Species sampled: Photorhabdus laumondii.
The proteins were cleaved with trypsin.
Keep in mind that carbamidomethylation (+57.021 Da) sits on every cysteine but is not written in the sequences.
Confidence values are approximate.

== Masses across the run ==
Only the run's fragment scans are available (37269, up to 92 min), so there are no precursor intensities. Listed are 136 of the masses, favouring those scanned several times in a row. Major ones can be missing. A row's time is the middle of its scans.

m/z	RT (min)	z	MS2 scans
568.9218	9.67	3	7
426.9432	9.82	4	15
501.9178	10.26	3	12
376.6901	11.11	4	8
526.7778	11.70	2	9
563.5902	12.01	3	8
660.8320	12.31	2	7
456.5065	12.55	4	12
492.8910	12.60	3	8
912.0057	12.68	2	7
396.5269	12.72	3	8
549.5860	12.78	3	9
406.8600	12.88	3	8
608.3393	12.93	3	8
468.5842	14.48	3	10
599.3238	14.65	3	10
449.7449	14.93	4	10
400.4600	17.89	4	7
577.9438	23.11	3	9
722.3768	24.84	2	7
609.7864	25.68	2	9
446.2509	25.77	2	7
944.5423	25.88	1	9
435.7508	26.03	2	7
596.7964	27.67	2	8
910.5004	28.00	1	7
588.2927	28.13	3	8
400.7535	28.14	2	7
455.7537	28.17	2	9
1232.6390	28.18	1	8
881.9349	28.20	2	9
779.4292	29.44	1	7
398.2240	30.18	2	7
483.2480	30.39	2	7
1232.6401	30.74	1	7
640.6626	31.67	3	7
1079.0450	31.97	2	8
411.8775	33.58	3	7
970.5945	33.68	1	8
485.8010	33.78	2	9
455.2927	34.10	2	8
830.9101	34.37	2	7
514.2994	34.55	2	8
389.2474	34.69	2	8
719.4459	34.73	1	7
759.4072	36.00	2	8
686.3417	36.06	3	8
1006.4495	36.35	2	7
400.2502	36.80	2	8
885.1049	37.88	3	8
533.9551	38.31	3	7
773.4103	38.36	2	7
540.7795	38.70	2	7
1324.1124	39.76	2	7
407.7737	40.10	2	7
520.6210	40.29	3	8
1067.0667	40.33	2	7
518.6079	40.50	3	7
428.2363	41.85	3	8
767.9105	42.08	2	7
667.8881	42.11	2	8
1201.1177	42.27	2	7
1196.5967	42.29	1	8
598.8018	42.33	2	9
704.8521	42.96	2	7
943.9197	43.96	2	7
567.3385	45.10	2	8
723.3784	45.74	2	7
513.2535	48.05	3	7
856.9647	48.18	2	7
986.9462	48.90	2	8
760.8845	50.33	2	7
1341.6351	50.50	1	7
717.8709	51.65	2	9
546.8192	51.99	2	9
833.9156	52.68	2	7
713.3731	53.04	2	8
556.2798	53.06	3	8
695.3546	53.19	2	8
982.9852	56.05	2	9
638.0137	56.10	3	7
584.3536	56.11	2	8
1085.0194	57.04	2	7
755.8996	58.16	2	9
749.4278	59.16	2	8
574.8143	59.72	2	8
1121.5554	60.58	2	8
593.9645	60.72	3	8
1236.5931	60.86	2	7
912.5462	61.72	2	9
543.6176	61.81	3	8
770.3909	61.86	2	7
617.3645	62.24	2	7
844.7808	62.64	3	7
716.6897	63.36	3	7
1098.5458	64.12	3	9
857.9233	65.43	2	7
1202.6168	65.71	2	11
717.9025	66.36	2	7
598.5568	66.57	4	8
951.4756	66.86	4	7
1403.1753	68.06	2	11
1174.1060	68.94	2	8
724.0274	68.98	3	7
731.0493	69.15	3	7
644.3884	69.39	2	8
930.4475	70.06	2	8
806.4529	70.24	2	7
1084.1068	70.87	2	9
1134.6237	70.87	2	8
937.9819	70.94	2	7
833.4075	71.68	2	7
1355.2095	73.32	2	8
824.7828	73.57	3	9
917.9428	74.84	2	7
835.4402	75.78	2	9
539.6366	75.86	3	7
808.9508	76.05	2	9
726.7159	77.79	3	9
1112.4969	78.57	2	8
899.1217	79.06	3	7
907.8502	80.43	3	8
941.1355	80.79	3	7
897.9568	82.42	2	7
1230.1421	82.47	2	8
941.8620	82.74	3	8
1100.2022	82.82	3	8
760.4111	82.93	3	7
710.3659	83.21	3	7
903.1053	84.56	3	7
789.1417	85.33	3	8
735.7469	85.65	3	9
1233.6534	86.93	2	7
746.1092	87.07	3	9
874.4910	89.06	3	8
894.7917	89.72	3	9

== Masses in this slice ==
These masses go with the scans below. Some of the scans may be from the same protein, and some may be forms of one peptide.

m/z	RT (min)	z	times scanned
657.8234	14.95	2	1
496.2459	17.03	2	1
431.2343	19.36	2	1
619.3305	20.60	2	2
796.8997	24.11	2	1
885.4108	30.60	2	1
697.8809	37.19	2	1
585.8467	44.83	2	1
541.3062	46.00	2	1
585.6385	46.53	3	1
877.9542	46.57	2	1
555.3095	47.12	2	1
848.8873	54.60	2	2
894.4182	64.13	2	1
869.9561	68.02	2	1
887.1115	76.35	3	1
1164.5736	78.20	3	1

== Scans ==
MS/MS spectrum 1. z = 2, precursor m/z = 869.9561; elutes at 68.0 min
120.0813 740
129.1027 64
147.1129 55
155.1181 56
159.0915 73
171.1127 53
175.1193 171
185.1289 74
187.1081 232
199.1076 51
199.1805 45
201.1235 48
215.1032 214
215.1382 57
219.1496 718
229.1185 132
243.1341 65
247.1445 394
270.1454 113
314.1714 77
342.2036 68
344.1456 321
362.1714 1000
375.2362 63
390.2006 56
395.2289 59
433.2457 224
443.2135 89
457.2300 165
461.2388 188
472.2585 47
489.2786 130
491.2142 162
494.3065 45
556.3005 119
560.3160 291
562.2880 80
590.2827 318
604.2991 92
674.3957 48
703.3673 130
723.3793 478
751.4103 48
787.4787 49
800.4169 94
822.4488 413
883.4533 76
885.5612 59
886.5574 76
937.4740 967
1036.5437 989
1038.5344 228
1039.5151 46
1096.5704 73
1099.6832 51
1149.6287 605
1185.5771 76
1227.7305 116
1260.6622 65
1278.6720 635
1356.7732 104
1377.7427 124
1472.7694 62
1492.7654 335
Marked peaks: 175.1193 y1 +R, 375.2362 y3 +SL, 489.2786 y4 +N, 560.3160 y5 +A, 723.3793 y6 +Y, 822.4488 y7 +V, 937.4740 y8 +D, 1036.5437 y9 +V, 1149.6287 y10 +I, 1278.6720 y11 +E, 1377.7427 y12 +V, 1492.7654 y13 +D, 247.1445 b2 +FV, 362.1714 b3 +D, 461.2388 b4 +V, 590.2827 b5 +E, 703.3673 b6 +I, 1260.6622 y11-H2O, 219.1496 a2, 433.2457 a4, 562.2880 a5, 187.1081 int VD-CO, 201.1235 int SL, 215.1032 int VD, 215.1382 int EI-CO, 229.1185 int VE, 243.1341 int EI, 314.1714 int VDV, 342.2036 int VEI, 344.1456 int DVE, 443.2135 int VDVE, 457.2300 int DVEI, 120.0813 Imm-F
Sequences that fit:
* FVDVEIVDVYANSLR: 99%

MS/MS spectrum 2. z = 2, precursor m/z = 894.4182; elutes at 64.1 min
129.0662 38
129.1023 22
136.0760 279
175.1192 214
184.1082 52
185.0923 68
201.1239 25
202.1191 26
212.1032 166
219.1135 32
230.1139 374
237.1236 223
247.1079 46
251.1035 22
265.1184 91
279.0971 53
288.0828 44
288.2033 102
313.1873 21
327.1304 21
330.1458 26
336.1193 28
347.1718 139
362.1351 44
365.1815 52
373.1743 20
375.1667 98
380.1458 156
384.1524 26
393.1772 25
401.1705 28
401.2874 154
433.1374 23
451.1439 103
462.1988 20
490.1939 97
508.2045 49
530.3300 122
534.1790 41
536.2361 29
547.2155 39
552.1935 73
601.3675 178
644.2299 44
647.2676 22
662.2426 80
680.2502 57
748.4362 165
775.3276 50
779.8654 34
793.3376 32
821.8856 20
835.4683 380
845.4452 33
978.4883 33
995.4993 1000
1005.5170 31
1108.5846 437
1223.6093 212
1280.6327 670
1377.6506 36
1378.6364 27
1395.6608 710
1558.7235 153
Marked peaks: 175.1192 y1 +R, 288.2033 y2 +I, 401.2874 y3 +L, 530.3300 y4 +E, 601.3675 y5 +A, 748.4362 y6 +F, 835.4683 y7 +S, 995.4993 y8 +C, 1108.5846 y9 +I, 1223.6093 y10 +D, 1280.6327 y11 +G, 1395.6608 y12 +D, 1558.7235 y13 +Y, 779.8654 y13²⁺, 129.0662 b2 +GA, 230.1139 b3 +T, 393.1772 b4 +Y, 508.2045 b5 +D, 680.2502 b7 +GD, 793.3376 b8 +I, 1377.6506 y12-H2O, 1378.6364 y12-NH3, 212.1032 b3-H2O, 375.1667 b4-H2O, 490.1939 b5-H2O, 547.2155 b6-H2O, 662.2426 b7-H2O, 775.3276 b8-H2O, 202.1191 a3, 365.1815 a4, 219.1135 int FA, 237.1236 int TY-CO, 247.1079 int TY-H2O, 251.1035 int YD-CO, 265.1184 int TY, 279.0971 int YD, 288.0828 int DGD, 336.1193 int YDG, 362.1351 int TYD-H2O, 380.1458 int TYD, 401.1705 int DGDI, 451.1439 int YDGD, 136.0760 Imm-Y
Sequences that fit:
* GATYDGDICSFAELIR: 99%

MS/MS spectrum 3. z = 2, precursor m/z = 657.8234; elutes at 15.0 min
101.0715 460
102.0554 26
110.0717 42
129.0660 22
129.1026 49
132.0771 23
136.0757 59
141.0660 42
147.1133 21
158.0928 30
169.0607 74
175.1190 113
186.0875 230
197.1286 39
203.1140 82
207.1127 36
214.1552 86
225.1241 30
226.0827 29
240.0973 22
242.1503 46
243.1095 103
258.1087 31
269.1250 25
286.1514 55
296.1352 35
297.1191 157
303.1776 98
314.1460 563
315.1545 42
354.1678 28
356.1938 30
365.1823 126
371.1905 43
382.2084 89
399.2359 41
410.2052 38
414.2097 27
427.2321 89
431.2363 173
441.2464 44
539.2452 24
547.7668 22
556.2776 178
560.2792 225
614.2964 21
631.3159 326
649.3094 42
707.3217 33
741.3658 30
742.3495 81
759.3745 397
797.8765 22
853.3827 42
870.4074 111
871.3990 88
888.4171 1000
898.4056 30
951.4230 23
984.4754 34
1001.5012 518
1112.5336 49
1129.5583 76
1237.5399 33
Marked peaks: 175.1190 y1 +R, 303.1776 y2 +Q, 431.2363 y3 +Q, 560.2792 y4 +E, 631.3159 y5 +A, 759.3745 y6 +Q, 888.4171 y7 +E, 1001.5012 y8 +I, 1129.5583 y9 +Q, 186.0875 b2 +AN, 314.1460 b3 +Q, 427.2321 b4 +I, 556.2776 b5 +E, 414.2097 y3-NH3, 741.3658 y6-H2O, 742.3495 y6-NH3, 870.4074 y7-H2O, 871.3990 y7-NH3, 984.4754 y8-NH3, 1112.5336 y9-NH3, 169.0607 b2-NH3, 296.1352 b3-H2O, 297.1191 b3-NH3, 410.2052 b4-NH3, 539.2452 b5-NH3, 158.0928 a2, 286.1514 a3, 399.2359 a4, 649.3094 parent-NH3²⁺, 214.1552 int QI-CO, 240.0973 int EQ-H2O, 242.1503 int QI, 243.1095 int NQ, 258.1087 int EQ, 356.1938 int NQI, 371.1905 int QIE, 101.0715 Imm-Q, 102.0554 Imm-E, 315.1545 b3 iso1
Sequences that fit:
* ANQIEQAEQQR: 99%

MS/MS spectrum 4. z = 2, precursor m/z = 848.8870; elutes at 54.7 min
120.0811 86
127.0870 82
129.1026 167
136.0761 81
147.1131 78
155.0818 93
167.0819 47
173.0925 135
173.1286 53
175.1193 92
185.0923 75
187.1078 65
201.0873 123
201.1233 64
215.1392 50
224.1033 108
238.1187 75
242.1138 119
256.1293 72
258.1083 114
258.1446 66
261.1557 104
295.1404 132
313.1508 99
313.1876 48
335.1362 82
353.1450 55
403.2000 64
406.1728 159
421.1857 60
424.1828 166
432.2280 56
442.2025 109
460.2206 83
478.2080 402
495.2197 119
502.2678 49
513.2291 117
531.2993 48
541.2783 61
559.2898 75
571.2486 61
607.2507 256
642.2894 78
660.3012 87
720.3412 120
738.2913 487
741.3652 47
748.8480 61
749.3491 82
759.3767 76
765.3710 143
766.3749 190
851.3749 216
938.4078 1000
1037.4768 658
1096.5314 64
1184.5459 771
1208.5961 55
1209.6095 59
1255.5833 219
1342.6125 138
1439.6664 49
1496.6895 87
Marked peaks: 147.1131 y1 +K, 261.1557 y2 +N, 421.1857 y3 +C, 478.2080 y4 +G, 607.2507 y5 +E, 738.2913 y6 +M, 851.3749 y7 +I, 938.4078 y8 +S, 1037.4768 y9 +V, 1184.5459 y10 +F, 1255.5833 y11 +A, 1342.6125 y12 +S, 1439.6664 y13 +P, 720.3412 y13²⁺, 1496.6895 y14 +G, 748.8480 y14²⁺, 201.0873 b2 +AE, 258.1083 b3 +G, 513.2291 b6 +PSA, 660.3012 b7 +F, 129.1026 y1-H2O, 424.1828 b5-H2O, 495.2197 b6-H2O, 642.2894 b7-H2O, 173.0925 a2, 127.0870 int GP-CO, 155.0818 int GP, 167.0819 int PS-H2O, 173.1286 int SI-CO, 185.0923 int PS, 187.1078 int VS, 201.1233 int SI, 224.1033 int GPS-H2O, 238.1187 int PSA-H2O, 242.1138 int GPS, 256.1293 int PSA, 313.1508 int GPSA, 403.2000 int PSAF, 502.2678 int PSAFV, 120.0811 Imm-F, 749.3491 y14²⁺ iso1
Sequences that fit:
* AEGPSAFVSIMEGCNK: 99%

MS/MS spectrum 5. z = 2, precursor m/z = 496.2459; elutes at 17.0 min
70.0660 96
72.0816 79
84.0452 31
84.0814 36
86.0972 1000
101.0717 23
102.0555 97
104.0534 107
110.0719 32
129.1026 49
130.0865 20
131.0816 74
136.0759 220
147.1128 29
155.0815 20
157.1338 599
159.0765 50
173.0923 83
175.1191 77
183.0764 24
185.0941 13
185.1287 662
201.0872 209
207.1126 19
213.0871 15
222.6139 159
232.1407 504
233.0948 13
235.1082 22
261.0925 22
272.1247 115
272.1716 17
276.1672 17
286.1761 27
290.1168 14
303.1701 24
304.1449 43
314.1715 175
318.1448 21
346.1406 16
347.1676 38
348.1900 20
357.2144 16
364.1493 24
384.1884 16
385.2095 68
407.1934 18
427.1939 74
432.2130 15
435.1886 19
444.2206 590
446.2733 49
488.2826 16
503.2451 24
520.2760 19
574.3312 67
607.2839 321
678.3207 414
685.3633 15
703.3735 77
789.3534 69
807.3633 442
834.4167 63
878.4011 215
Marked peaks: 175.1191 y1 +R, 232.1407 y2 +G, 347.1676 y3 +D, 444.2206 y4 +P, 222.6139 y4²⁺, 607.2839 y5 +Y, 304.1449 y5²⁺, 678.3207 y6 +A, 807.3633 y7 +E, 878.4011 y8 +A, 185.1287 b2 +LA, 314.1715 b3 +E, 385.2095 b4 +A, 427.1939 y4-NH3, 789.3534 y7-H2O, 157.1338 a2, 286.1761 a3, 357.2144 a4, 173.0923 int AE-CO, 183.0764 int AE-H2O, 185.0941 int PD-CO, 201.0872 int AE, 207.1126 int AY-CO, 213.0871 int PD, 235.1082 int AY, 272.1247 int AEA, 346.1406 int EAY-H2O, 364.1493 int EAY, 435.1886 int AEAY, 70.0660 Imm-P, 84.0452 Imm-E-H2O, 86.0972 Imm-L/I, 102.0555 Imm-E, 136.0759 Imm-Y
Sequences that fit:
* LAEAYPDGR: 99%

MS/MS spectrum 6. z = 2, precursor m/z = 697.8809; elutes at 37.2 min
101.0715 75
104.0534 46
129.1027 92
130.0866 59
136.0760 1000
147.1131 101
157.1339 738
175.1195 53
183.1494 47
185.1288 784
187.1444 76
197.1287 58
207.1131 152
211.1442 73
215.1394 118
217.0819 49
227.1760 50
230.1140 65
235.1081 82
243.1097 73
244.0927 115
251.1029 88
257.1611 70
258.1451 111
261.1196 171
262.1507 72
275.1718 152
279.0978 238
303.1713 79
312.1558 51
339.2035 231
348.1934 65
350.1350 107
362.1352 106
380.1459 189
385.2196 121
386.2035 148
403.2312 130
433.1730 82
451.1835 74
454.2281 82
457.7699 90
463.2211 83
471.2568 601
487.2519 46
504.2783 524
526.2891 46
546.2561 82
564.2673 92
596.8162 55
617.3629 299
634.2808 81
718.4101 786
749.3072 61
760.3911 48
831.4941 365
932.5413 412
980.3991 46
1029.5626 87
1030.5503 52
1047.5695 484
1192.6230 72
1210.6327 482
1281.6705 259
Marked peaks: 147.1131 y1 +K, 275.1718 y2 +Q, 403.2312 y3 +Q, 504.2783 y4 +T, 617.3629 y5 +L, 718.4101 y6 +T, 831.4941 y7 +L, 932.5413 y8 +T, 1047.5695 y9 +D, 1210.6327 y10 +Y, 1281.6705 y11 +A, 185.1288 b2 +IA, 348.1934 b3 +Y, 463.2211 b4 +D, 564.2673 b5 +T, 129.1027 y1-H2O, 130.0866 y1-NH3, 257.1611 y2-H2O, 258.1451 y2-NH3, 385.2196 y3-H2O, 386.2035 y3-NH3, 487.2519 y4-NH3, 457.7699 y8-H2O²⁺, 1029.5626 y9-H2O, 1030.5503 y9-NH3, 1192.6230 y10-H2O, 596.8162 y10-H2O²⁺, 546.2561 b5-H2O, 760.3911 b7-H2O, 157.1339 a2, 187.1444 int TL-CO, 197.1287 int TL-H2O, 207.1131 int AY-CO, 215.1394 int TL, 217.0819 int DT, 230.1140 int TQ, 235.1081 int AY, 251.1029 int YD-CO, 279.0978 int YD, 350.1350 int AYD, 362.1352 int YDT-H2O, 380.1459 int YDT, 451.1835 int AYDT, 471.2568 int LTQQ, 101.0715 Imm-Q, 136.0760 Imm-Y
Sequences that fit:
* IAYDTLTLTQQK: 99%

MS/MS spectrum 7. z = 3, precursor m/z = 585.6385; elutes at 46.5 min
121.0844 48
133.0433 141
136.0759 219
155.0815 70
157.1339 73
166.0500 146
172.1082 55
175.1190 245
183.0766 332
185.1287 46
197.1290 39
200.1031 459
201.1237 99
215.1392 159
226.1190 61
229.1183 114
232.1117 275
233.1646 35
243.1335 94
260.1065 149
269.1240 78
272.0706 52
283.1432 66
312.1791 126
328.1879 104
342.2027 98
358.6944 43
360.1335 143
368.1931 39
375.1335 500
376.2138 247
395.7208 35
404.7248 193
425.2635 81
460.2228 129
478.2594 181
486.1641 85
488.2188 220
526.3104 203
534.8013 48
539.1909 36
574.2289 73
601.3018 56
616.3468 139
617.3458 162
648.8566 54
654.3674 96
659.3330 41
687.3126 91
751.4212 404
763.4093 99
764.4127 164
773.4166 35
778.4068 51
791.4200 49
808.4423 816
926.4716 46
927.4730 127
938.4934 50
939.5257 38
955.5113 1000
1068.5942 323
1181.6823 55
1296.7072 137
Marked peaks: 175.1190 y1 +R, 312.1791 y2 +H, 425.2635 y3 +L, 526.3104 y4 +T, 654.3674 y5 +Q, 751.4212 y6 +P, 376.2138 y6²⁺, 808.4423 y7 +G, 404.7248 y7²⁺, 955.5113 y8 +F, 478.2594 y8²⁺, 1068.5942 y9 +I, 534.8013 y9²⁺, 1181.6823 y10 +I, 1296.7072 y11 +D, 648.8566 y11²⁺, 778.4068 y13²⁺ +CV, 200.1031 b2 +AQ, 360.1335 b3 +C, 574.2289 b5 +VD, 687.3126 b6 +I, 791.4200 y7-NH3, 395.7208 y7-H2O²⁺, 938.4934 y8-NH3, 183.0766 b2-NH3, 172.1082 a2, 155.0815 int GP, 197.1290 int TL-H2O, 201.1237 int DI-CO, 215.1392 int TL, 226.1190 int PQ, 229.1183 int DI, 232.1117 int CV-CO, 260.1065 int CV, 283.1432 int GPQ, 328.1879 int VDI, 342.2027 int DII, 375.1335 int CVD, 488.2188 int CVDI, 133.0433 Imm-C(cam)
Sequences that fit:
* AQCVDIIFGPQTLHR: 99%

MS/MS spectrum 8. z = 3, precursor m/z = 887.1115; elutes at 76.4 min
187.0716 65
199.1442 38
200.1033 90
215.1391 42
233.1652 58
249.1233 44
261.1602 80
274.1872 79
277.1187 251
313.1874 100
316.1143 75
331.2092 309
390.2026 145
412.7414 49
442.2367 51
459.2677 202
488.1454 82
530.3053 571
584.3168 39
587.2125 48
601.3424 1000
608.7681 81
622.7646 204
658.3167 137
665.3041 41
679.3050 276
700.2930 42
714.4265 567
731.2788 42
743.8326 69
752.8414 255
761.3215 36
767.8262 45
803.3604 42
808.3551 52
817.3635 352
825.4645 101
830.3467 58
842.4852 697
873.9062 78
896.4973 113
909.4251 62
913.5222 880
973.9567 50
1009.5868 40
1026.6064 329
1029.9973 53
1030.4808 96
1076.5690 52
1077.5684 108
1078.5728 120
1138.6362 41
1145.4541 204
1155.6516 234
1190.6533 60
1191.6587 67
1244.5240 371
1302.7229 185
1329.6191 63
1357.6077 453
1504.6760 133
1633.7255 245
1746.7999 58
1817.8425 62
Marked peaks: 274.1872 y2 +VR, 331.2092 y3 +G, 459.2677 y4 +Q, 530.3053 y5 +A, 601.3424 y6 +A, 714.4265 y7 +L, 842.4852 y8 +Q, 913.5222 y9 +A, 1026.6064 y10 +I, 1155.6516 y11 +E, 1302.7229 y12 +F, 187.0716 b2 +GE, 316.1143 b3 +E, 658.3167 b6 +VSR, 1145.4541 b10, 1244.5240 b11 +V, 622.7646 b11²⁺, 1357.6077 b12 +L, 679.3050 b12²⁺, 1504.6760 b13 +F, 752.8414 b13²⁺, 1633.7255 b14 +E, 817.3635 b14²⁺, 1746.7999 b15 +I, 873.9062 b15²⁺, 1817.8425 b16 +A, 909.4251 b16²⁺, 1029.9973 b18²⁺ +QL, 442.2367 y4-NH3, 584.3168 y6-NH3, 825.4645 y8-NH3, 896.4973 y9-NH3, 1009.5868 y10-NH3, 743.8326 b13-H2O²⁺, 808.3551 b14-H2O²⁺, 1329.6191 a12, 200.1033 int AQ, 233.1652 int LF-CO, 249.1233 int FE-CO, 261.1602 int LF, 277.1187 int FE, 313.1874 int IAQ, 390.2026 int LFE, 488.1454 int PCDD, 587.2125 int PCDDV, 700.2930 int PCDDVL
Sequences that fit:
* GEEVSRPCDDVLFEIAQLAAQGVR: 99%

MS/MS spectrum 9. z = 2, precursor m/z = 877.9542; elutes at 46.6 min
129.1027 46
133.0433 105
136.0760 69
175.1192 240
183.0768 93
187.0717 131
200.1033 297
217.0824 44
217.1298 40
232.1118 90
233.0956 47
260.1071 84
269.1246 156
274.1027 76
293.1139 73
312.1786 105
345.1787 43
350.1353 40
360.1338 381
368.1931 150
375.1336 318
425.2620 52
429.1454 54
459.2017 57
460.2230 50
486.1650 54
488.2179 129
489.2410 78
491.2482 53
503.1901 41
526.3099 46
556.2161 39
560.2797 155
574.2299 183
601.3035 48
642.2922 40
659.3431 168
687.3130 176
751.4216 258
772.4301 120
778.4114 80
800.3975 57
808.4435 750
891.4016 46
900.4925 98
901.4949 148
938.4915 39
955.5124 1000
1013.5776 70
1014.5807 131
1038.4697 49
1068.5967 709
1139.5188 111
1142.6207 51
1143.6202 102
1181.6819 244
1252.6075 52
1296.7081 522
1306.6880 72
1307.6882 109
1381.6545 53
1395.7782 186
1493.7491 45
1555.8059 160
Same neutral mass as scan 7, in a different charge state and at about the same time. Recurring here: scan 7's y4, y6, y7, y8, y9, y10, y11 and y13²⁺.
Marked peaks: 175.1192 y1 +R, 312.1786 y2 +H, 425.2620 y3 +L, 526.3099 y4 +T, 751.4216 y6 +PQ, 808.4435 y7 +G, 955.5124 y8 +F, 1068.5967 y9 +I, 1181.6819 y10 +I, 1296.7081 y11 +D, 1395.7782 y12 +V, 1555.8059 y13 +C, 778.4114 y13²⁺, 200.1033 b2 +AQ, 360.1338 b3 +C, 459.2017 b4 +V, 574.2299 b5 +D, 687.3130 b6 +I, 800.3975 b7 +I, 938.4915 y8-NH3, 183.0768 b2-NH3, 556.2161 b5-H2O, 232.1118 int CV-CO, 260.1071 int CV, 375.1336 int CVD, 488.2179 int CVDI, 503.1901 int QCVD, 133.0433 Imm-C(cam)
Sequences that fit:
* AQCVDIIFGPQTLHR: 99%
Looks chimeric with: EMGEYELQIVAAQDR (2+, m/z 876.42): 489.2410 y4, 560.2797 y5, 659.3431 y6, 772.4301 y7, 900.4925 y8, 1013.5776 y9, 1142.6207 y10

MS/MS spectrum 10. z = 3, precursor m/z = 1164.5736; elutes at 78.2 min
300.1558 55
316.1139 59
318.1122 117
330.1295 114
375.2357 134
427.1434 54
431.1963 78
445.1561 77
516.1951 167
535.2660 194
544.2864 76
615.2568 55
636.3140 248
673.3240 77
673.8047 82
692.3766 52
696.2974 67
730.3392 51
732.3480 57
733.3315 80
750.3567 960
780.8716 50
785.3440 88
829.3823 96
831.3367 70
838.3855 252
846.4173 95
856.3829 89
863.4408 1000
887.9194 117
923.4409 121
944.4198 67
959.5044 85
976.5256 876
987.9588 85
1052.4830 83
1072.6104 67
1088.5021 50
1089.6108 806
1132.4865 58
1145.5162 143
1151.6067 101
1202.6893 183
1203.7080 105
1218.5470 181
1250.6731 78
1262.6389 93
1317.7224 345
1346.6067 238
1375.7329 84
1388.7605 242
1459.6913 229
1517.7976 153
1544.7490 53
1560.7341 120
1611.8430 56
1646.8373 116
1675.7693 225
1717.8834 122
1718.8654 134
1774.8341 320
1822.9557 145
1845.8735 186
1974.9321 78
Marked peaks: 375.2357 y3 +SIR, 535.2660 y4 +C, 636.3140 y5 +T, 750.3567 y6 +N, 863.4408 y7 +L, 976.5256 y8 +L, 1089.6108 y9 +L, 1202.6893 y10 +I, 1317.7224 y11 +D, 1388.7605 y12 +A, 1517.7976 y13 +E, 1646.8373 y14 +E, 1717.8834 y15 +A, 318.1122 b3 +MAD, 431.1963 b4 +L, 544.2864 b5 +L, 673.3240 b6 +E, 1218.5470 b11, 1346.6067 b12 +Q, 673.8047 b12²⁺, 1459.6913 b13 +L, 1560.7341 b14 +T, 780.8716 b14²⁺, 1675.7693 b15 +D, 838.3855 b15²⁺, 1774.8341 b16 +V, 887.9194 b16²⁺, 1845.8735 b17 +A, 923.4409 b17²⁺, 987.9588 b18²⁺ +E, 1052.4830 b19²⁺ +E, 1145.5162 b21²⁺ +AD, 732.3480 y6-H2O, 733.3315 y6-NH3, 846.4173 y7-NH3, 959.5044 y8-NH3, 829.3823 b15-H2O²⁺, 300.1558 int ADL, 316.1139 int EAD, 330.1295 int AEE, 445.1561 int EEAD, 1203.7080 y10 iso1, 1718.8654 y15 iso1
Sequences that fit:
* MADLLESTHGYQLTDVAEEADILLLNTCSIR: 99%

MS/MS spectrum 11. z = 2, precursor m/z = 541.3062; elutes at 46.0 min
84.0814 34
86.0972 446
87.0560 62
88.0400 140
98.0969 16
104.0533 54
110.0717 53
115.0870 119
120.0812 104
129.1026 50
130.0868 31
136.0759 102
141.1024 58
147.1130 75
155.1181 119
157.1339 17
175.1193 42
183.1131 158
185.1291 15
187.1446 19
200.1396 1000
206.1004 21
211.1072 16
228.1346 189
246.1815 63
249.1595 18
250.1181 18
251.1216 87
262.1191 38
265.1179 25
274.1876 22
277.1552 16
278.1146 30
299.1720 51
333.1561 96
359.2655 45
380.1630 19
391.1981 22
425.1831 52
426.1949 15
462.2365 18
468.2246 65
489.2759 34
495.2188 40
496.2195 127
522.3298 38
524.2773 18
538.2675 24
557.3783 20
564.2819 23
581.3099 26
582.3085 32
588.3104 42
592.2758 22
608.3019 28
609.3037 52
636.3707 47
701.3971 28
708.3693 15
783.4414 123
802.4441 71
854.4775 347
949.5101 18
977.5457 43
Marked peaks: 147.1130 y1 +K, 246.1815 y2 +V, 359.2655 y3 +I, 522.3298 y4 +Y, 636.3707 y5 +N, 783.4414 y6 +F, 854.4775 y7 +A, 228.1346 b2 +NI, 299.1720 b3 +A, 129.1026 y1-H2O, 130.0868 y1-NH3, 211.1072 b2-NH3, 87.0560 a1, 200.1396 a2, 157.1339 int IA-CO, 185.1291 int IA, 249.1595 int YI-CO, 250.1181 int NY-CO, 262.1191 int FN, 277.1552 int YI, 278.1146 int NY, 333.1561 int AFN, 391.1981 int NYI, 425.1831 int FNY, 496.2195 int AFNY, 538.2675 int FNYI, 84.0814 Imm-K-NH3, 86.0972 Imm-L/I, 120.0812 Imm-F, 136.0759 Imm-Y
Sequences that fit:
* NIAFNYIVK: 99%

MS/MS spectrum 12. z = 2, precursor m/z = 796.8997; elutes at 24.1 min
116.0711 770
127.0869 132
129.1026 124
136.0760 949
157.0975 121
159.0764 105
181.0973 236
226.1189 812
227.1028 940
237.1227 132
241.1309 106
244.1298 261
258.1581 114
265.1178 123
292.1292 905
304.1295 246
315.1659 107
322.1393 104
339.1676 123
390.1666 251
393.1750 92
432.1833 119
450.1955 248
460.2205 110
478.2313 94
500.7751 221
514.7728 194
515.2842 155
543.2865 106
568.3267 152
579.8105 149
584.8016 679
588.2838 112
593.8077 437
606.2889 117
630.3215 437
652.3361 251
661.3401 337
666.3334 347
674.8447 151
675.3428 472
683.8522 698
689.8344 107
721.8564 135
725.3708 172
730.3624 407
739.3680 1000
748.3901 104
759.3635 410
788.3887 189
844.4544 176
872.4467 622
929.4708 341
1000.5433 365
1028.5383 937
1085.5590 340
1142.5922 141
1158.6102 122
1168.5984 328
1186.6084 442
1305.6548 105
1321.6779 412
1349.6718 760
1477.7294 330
Marked peaks: 116.0711 y1 +P, 244.1298 y2 +Q, 258.1581 b2 +TR, 630.3215 b5 +KED, 759.3635 b6 +E, 872.4467 b7 +I, 929.4708 b8 +G, 1028.5383 b9 +V, 514.7728 b9²⁺, 1085.5590 b10 +G, 543.2865 b10²⁺, 1186.6084 b11 +T, 593.8077 b11²⁺, 1349.6718 b12 +Y, 675.3428 b12²⁺, 1477.7294 b13 +Q, 739.3680 b13²⁺, 226.1189 y2-H2O, 227.1028 y2-NH3, 390.1666 y3-NH3, 241.1309 b2-NH3, 1168.5984 b11-H2O, 584.8016 b11-H2O²⁺, 666.3334 b12-H2O²⁺, 730.3624 b13-H2O²⁺, 844.4544 a7, 1000.5433 a9, 1158.6102 a11, 1321.6779 a12, 788.3887 parent-NH3²⁺, 129.1026 int GV-CO, 157.0975 int GV, 159.0764 int GT, 237.1227 int TY-CO, 265.1178 int TY, 292.1292 int YQ, 304.1295 int GTY-H2O, 315.1659 int GVGT, 322.1393 int GTY, 393.1750 int TYQ, 450.1955 int GTYQ, 136.0760 Imm-Y
Sequences that fit:
* TRKEDEIGVGTYQP: 99%

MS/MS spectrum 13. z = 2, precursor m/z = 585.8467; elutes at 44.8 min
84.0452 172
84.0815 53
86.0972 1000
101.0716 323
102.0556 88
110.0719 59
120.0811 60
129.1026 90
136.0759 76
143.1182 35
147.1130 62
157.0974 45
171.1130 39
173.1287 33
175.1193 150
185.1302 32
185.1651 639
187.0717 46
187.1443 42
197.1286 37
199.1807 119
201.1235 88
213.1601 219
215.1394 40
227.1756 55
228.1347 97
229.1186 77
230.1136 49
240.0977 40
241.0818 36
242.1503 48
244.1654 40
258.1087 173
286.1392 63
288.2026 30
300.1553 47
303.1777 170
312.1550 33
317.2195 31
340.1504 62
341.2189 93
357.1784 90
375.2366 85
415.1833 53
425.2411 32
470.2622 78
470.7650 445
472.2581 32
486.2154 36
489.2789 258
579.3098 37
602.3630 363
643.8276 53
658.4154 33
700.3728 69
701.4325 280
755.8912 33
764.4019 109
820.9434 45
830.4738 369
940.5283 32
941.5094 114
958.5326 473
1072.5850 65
Marked peaks: 175.1193 y1 +R, 288.2026 y2 +L, 375.2366 y3 +S, 489.2789 y4 +N, 602.3630 y5 +I, 701.4325 y6 +V, 830.4738 y7 +E, 958.5326 y8 +Q, 213.1601 b2 +LV, 341.2189 b3 +Q, 470.2622 b4 +E, 940.5283 y8-H2O, 941.5094 y8-NH3, 470.7650 y8-H2O²⁺, 185.1651 a2, 173.1287 int SL-CO, 201.1235 int SL, 228.1347 int VQ, 229.1186 int EV, 230.1136 int QE-CO, 240.0977 int QE-H2O, 258.1087 int QE, 357.1784 int VQE, 84.0452 Imm-E-H2O, 86.0972 Imm-L/I, 101.0716 Imm-Q, 102.0556 Imm-E
Sequences that fit:
* LVQEVINSLR: 99%

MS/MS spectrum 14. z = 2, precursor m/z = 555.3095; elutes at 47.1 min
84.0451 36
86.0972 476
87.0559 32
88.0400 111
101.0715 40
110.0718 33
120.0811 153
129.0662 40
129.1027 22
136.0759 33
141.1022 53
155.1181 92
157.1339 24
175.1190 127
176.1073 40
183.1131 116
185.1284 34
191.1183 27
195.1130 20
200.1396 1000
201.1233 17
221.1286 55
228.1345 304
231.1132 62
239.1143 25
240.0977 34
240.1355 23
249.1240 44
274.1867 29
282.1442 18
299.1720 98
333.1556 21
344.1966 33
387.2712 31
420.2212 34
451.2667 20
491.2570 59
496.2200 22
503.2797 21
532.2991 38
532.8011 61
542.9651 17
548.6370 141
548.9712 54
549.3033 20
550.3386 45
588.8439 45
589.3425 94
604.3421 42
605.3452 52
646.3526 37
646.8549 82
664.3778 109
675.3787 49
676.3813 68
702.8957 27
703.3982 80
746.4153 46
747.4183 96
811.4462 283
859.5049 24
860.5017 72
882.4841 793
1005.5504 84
Marked peaks: 175.1190 y1 +R, 274.1867 y2 +V, 387.2712 y3 +I, 550.3386 y4 +Y, 664.3778 y5 +N, 811.4462 y6 +F, 882.4841 y7 +A, 228.1345 b2 +NI, 299.1720 b3 +A, 282.1442 b3-NH3, 87.0559 a1, 200.1396 a2, 157.1339 int IA-CO, 185.1284 int IA, 333.1556 int AFN, 496.2200 int AFNY, 86.0972 Imm-L/I, 120.0811 Imm-F, 136.0759 Imm-Y
Sequences that fit:
* NIAFNYIVR: 99%
Looks chimeric with: FTLAALASTGR (2+, m/z 554.31): 249.1240 b2, 420.2212 y4, 491.2570 y5, 604.3421 y6, 675.3787 y7, 746.4153 y8, 859.5049 y9

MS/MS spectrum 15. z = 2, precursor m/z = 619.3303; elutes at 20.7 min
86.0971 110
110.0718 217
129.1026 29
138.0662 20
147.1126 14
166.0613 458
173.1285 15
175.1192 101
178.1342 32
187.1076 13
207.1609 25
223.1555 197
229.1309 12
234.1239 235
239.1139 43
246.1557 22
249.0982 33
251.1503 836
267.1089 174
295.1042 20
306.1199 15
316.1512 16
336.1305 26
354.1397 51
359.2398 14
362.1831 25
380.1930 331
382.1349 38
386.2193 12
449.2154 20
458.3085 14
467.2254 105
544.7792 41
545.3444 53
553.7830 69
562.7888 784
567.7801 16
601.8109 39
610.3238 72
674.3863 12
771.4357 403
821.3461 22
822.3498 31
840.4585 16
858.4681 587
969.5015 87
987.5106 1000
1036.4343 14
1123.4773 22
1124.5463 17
Marked peaks: 175.1192 y1 +R, 246.1557 y2 +A, 359.2398 y3 +I, 458.3085 y4 +V, 545.3444 y5 +S, 674.3863 y6 +E, 771.4357 y7 +P, 386.2193 y7²⁺, 858.4681 y8 +S, 987.5106 y9 +E, 562.7888 y10²⁺ +H, 251.1503 b2 +IH, 380.1930 b3 +E, 467.2254 b4 +S, 229.1309 y2-NH3, 840.4585 y8-H2O, 969.5015 y9-H2O, 553.7830 y10-H2O²⁺, 362.1831 b3-H2O, 449.2154 b4-H2O, 223.1555 a2, 610.3238 parent-H2O²⁺, 187.1076 int SV, 239.1139 int HE-CO, 249.0982 int HE-H2O, 267.1089 int HE, 316.1512 int ESV, 336.1305 int HES-H2O, 354.1397 int HES, 86.0971 Imm-L/I, 110.0718 Imm-H
Sequences that fit:
* IHESPESVIAR: 99%

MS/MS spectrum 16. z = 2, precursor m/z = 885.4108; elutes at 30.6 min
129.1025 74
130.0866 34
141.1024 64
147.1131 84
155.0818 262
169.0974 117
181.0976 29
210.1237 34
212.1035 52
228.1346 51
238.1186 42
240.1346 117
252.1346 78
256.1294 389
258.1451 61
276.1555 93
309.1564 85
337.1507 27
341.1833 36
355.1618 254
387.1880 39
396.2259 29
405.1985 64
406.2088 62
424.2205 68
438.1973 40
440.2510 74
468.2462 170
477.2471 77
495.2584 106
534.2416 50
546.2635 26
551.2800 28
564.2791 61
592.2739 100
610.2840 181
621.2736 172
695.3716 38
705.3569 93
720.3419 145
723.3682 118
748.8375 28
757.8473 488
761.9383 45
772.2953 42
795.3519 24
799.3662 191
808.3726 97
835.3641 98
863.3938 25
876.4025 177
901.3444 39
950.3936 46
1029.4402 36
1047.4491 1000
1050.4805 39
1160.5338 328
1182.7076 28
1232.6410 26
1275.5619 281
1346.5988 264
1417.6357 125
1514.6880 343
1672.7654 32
Marked peaks: 147.1131 y1 +K, 276.1555 y2 +E, 405.1985 y3 +E, 534.2416 y4 +E, 621.2736 y5 +S, 720.3419 y6 +V, 835.3641 y7 +D, 950.3936 y8 +D, 1047.4491 y9 +P, 1160.5338 y10 +L, 1275.5619 y11 +D, 1346.5988 y12 +A, 1417.6357 y13 +A, 1514.6880 y14 +P, 757.8473 y14²⁺, 808.3726 y15²⁺ +T, 1672.7654 y16 +G, 155.0818 b2 +PG, 256.1294 b3 +T, 424.2205 b5 +PA, 495.2584 b6 +A, 610.2840 b7 +D, 723.3682 b8 +L, 1050.4805 b11 +PDD, 129.1025 y1-H2O, 130.0866 y1-NH3, 258.1451 y2-H2O, 387.1880 y3-H2O, 1029.4402 y9-H2O, 748.8375 y14-H2O²⁺, 799.3662 y15-H2O²⁺, 238.1186 b3-H2O, 406.2088 b5-H2O, 477.2471 b6-H2O, 592.2739 b7-H2O, 705.3569 b8-H2O, 228.1346 a3, 396.2259 a5, 695.3716 a8, 876.4025 parent-H2O²⁺, 141.1024 int PA-CO, 169.0974 int PA, 240.1346 int PAA, 341.1833 int TPAA, 355.1618 int PAAD, 468.2462 int PAADL
Sequences that fit:
* PGTPAADLPDDVSEEEK: 99%

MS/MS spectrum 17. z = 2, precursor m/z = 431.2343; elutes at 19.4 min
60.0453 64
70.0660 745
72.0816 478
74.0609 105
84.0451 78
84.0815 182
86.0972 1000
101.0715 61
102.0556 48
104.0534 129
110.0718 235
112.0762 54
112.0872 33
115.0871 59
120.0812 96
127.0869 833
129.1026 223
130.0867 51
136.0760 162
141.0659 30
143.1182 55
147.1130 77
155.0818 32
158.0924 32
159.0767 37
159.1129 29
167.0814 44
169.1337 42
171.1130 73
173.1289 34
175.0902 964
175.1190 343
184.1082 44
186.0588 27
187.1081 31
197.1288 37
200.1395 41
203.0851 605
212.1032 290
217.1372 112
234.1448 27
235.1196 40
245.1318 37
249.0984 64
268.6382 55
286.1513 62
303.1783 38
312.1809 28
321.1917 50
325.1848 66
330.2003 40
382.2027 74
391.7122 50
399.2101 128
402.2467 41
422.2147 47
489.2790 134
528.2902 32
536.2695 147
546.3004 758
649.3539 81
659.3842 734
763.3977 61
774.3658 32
Marked peaks: 175.1190 y1 +R, 303.1783 y2 +Q, 402.2467 y3 +V, 489.2790 y4 +S, 546.3004 y5 +G, 659.3842 y6 +L, 203.0851 b2 +AM, 158.0924 y1-NH3, 286.1513 y2-NH3, 528.2902 y5-H2O, 321.1917 y6-H2O²⁺, 175.0902 a2, 143.1182 int LG-CO, 159.1129 int SV-CO, 171.1130 int LG, 187.1081 int SV, 217.1372 int ML-CO, 245.1318 int ML, 60.0453 Imm-S, 72.0816 Imm-V, 84.0451 Imm-Q-NH3, 86.0972 Imm-L/I, 101.0715 Imm-Q, 104.0534 Imm-M, 112.0872 Imm-R-NH3
Sequences that fit:
* AMLGSVQR: 99%

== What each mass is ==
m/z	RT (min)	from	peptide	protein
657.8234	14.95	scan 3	ANQIEQAEQQR	Photorhabdus luminescens subsp. laumondii TTO1 complete genome segment 7/17 (Q7N5D1)
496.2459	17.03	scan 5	LAEAYPDGR	Photorhabdus luminescens subsp. laumondii TTO1 complete genome segment 7/17 (Q7N5D1)
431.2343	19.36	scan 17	AMLGSVQR	miaB
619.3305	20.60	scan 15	IHESPESVIAR	miaB
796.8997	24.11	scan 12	TRKEDEIGVGTYQP	miaB
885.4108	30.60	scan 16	PGTPAADLPDDVSEEEK	miaB
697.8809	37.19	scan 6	IAYDTLTLTQQK	Photorhabdus luminescens subsp. laumondii TTO1 complete genome segment 7/17 (Q7N5D1)
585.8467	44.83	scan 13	LVQEVINSLR	a variant or close relative of Photorhabdus luminescens subsp. laumondii TTO1 complete genome segment 7/17 (Q7N5D1)
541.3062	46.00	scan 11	NIAFNYIVK	a variant or close relative of Photorhabdus luminescens subsp. laumondii TTO1 complete genome segment 7/17 (Q7N5D1)
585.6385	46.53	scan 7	AQCVDIIFGPQTLHR	miaB
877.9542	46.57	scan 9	AQCVDIIFGPQTLHR	miaB
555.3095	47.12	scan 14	NIAFNYIVR	Photorhabdus luminescens subsp. laumondii TTO1 complete genome segment 7/17 (Q7N5D1)
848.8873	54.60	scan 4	AEGPSAFVSIMEGCNK	miaB
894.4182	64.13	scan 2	GATYDGDICSFAELIR	miaB
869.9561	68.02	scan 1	FVDVEIVDVYANSLR	miaB
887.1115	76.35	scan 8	GEEVSRPCDDVLFEIAQLAAQGVR	miaB
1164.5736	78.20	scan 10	MADLLESTHGYQLTDVAEEADILLLNTCSIR	miaB

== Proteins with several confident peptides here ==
- Scans 1, 2, 4, 7, 8, 9, 10, 12, 15, 16 and 17: 10 peptides of tRNA-2-methylthio-N(6)-dimethylallyladenosine synthase (miaB, Q7MB63). These scans cover residues 24-54, 98-112, 146-161, 173-196, 210-225, 344-360, 381-388, 424-438 and 452-476 of its 476 residues.
- Scans 3, 5, 6, 11, 13 and 14: 6 peptides of Photorhabdus luminescens subsp. laumondii TTO1 complete genome segment 7/17 (plu2023, Q7N5D1) or of its close relatives.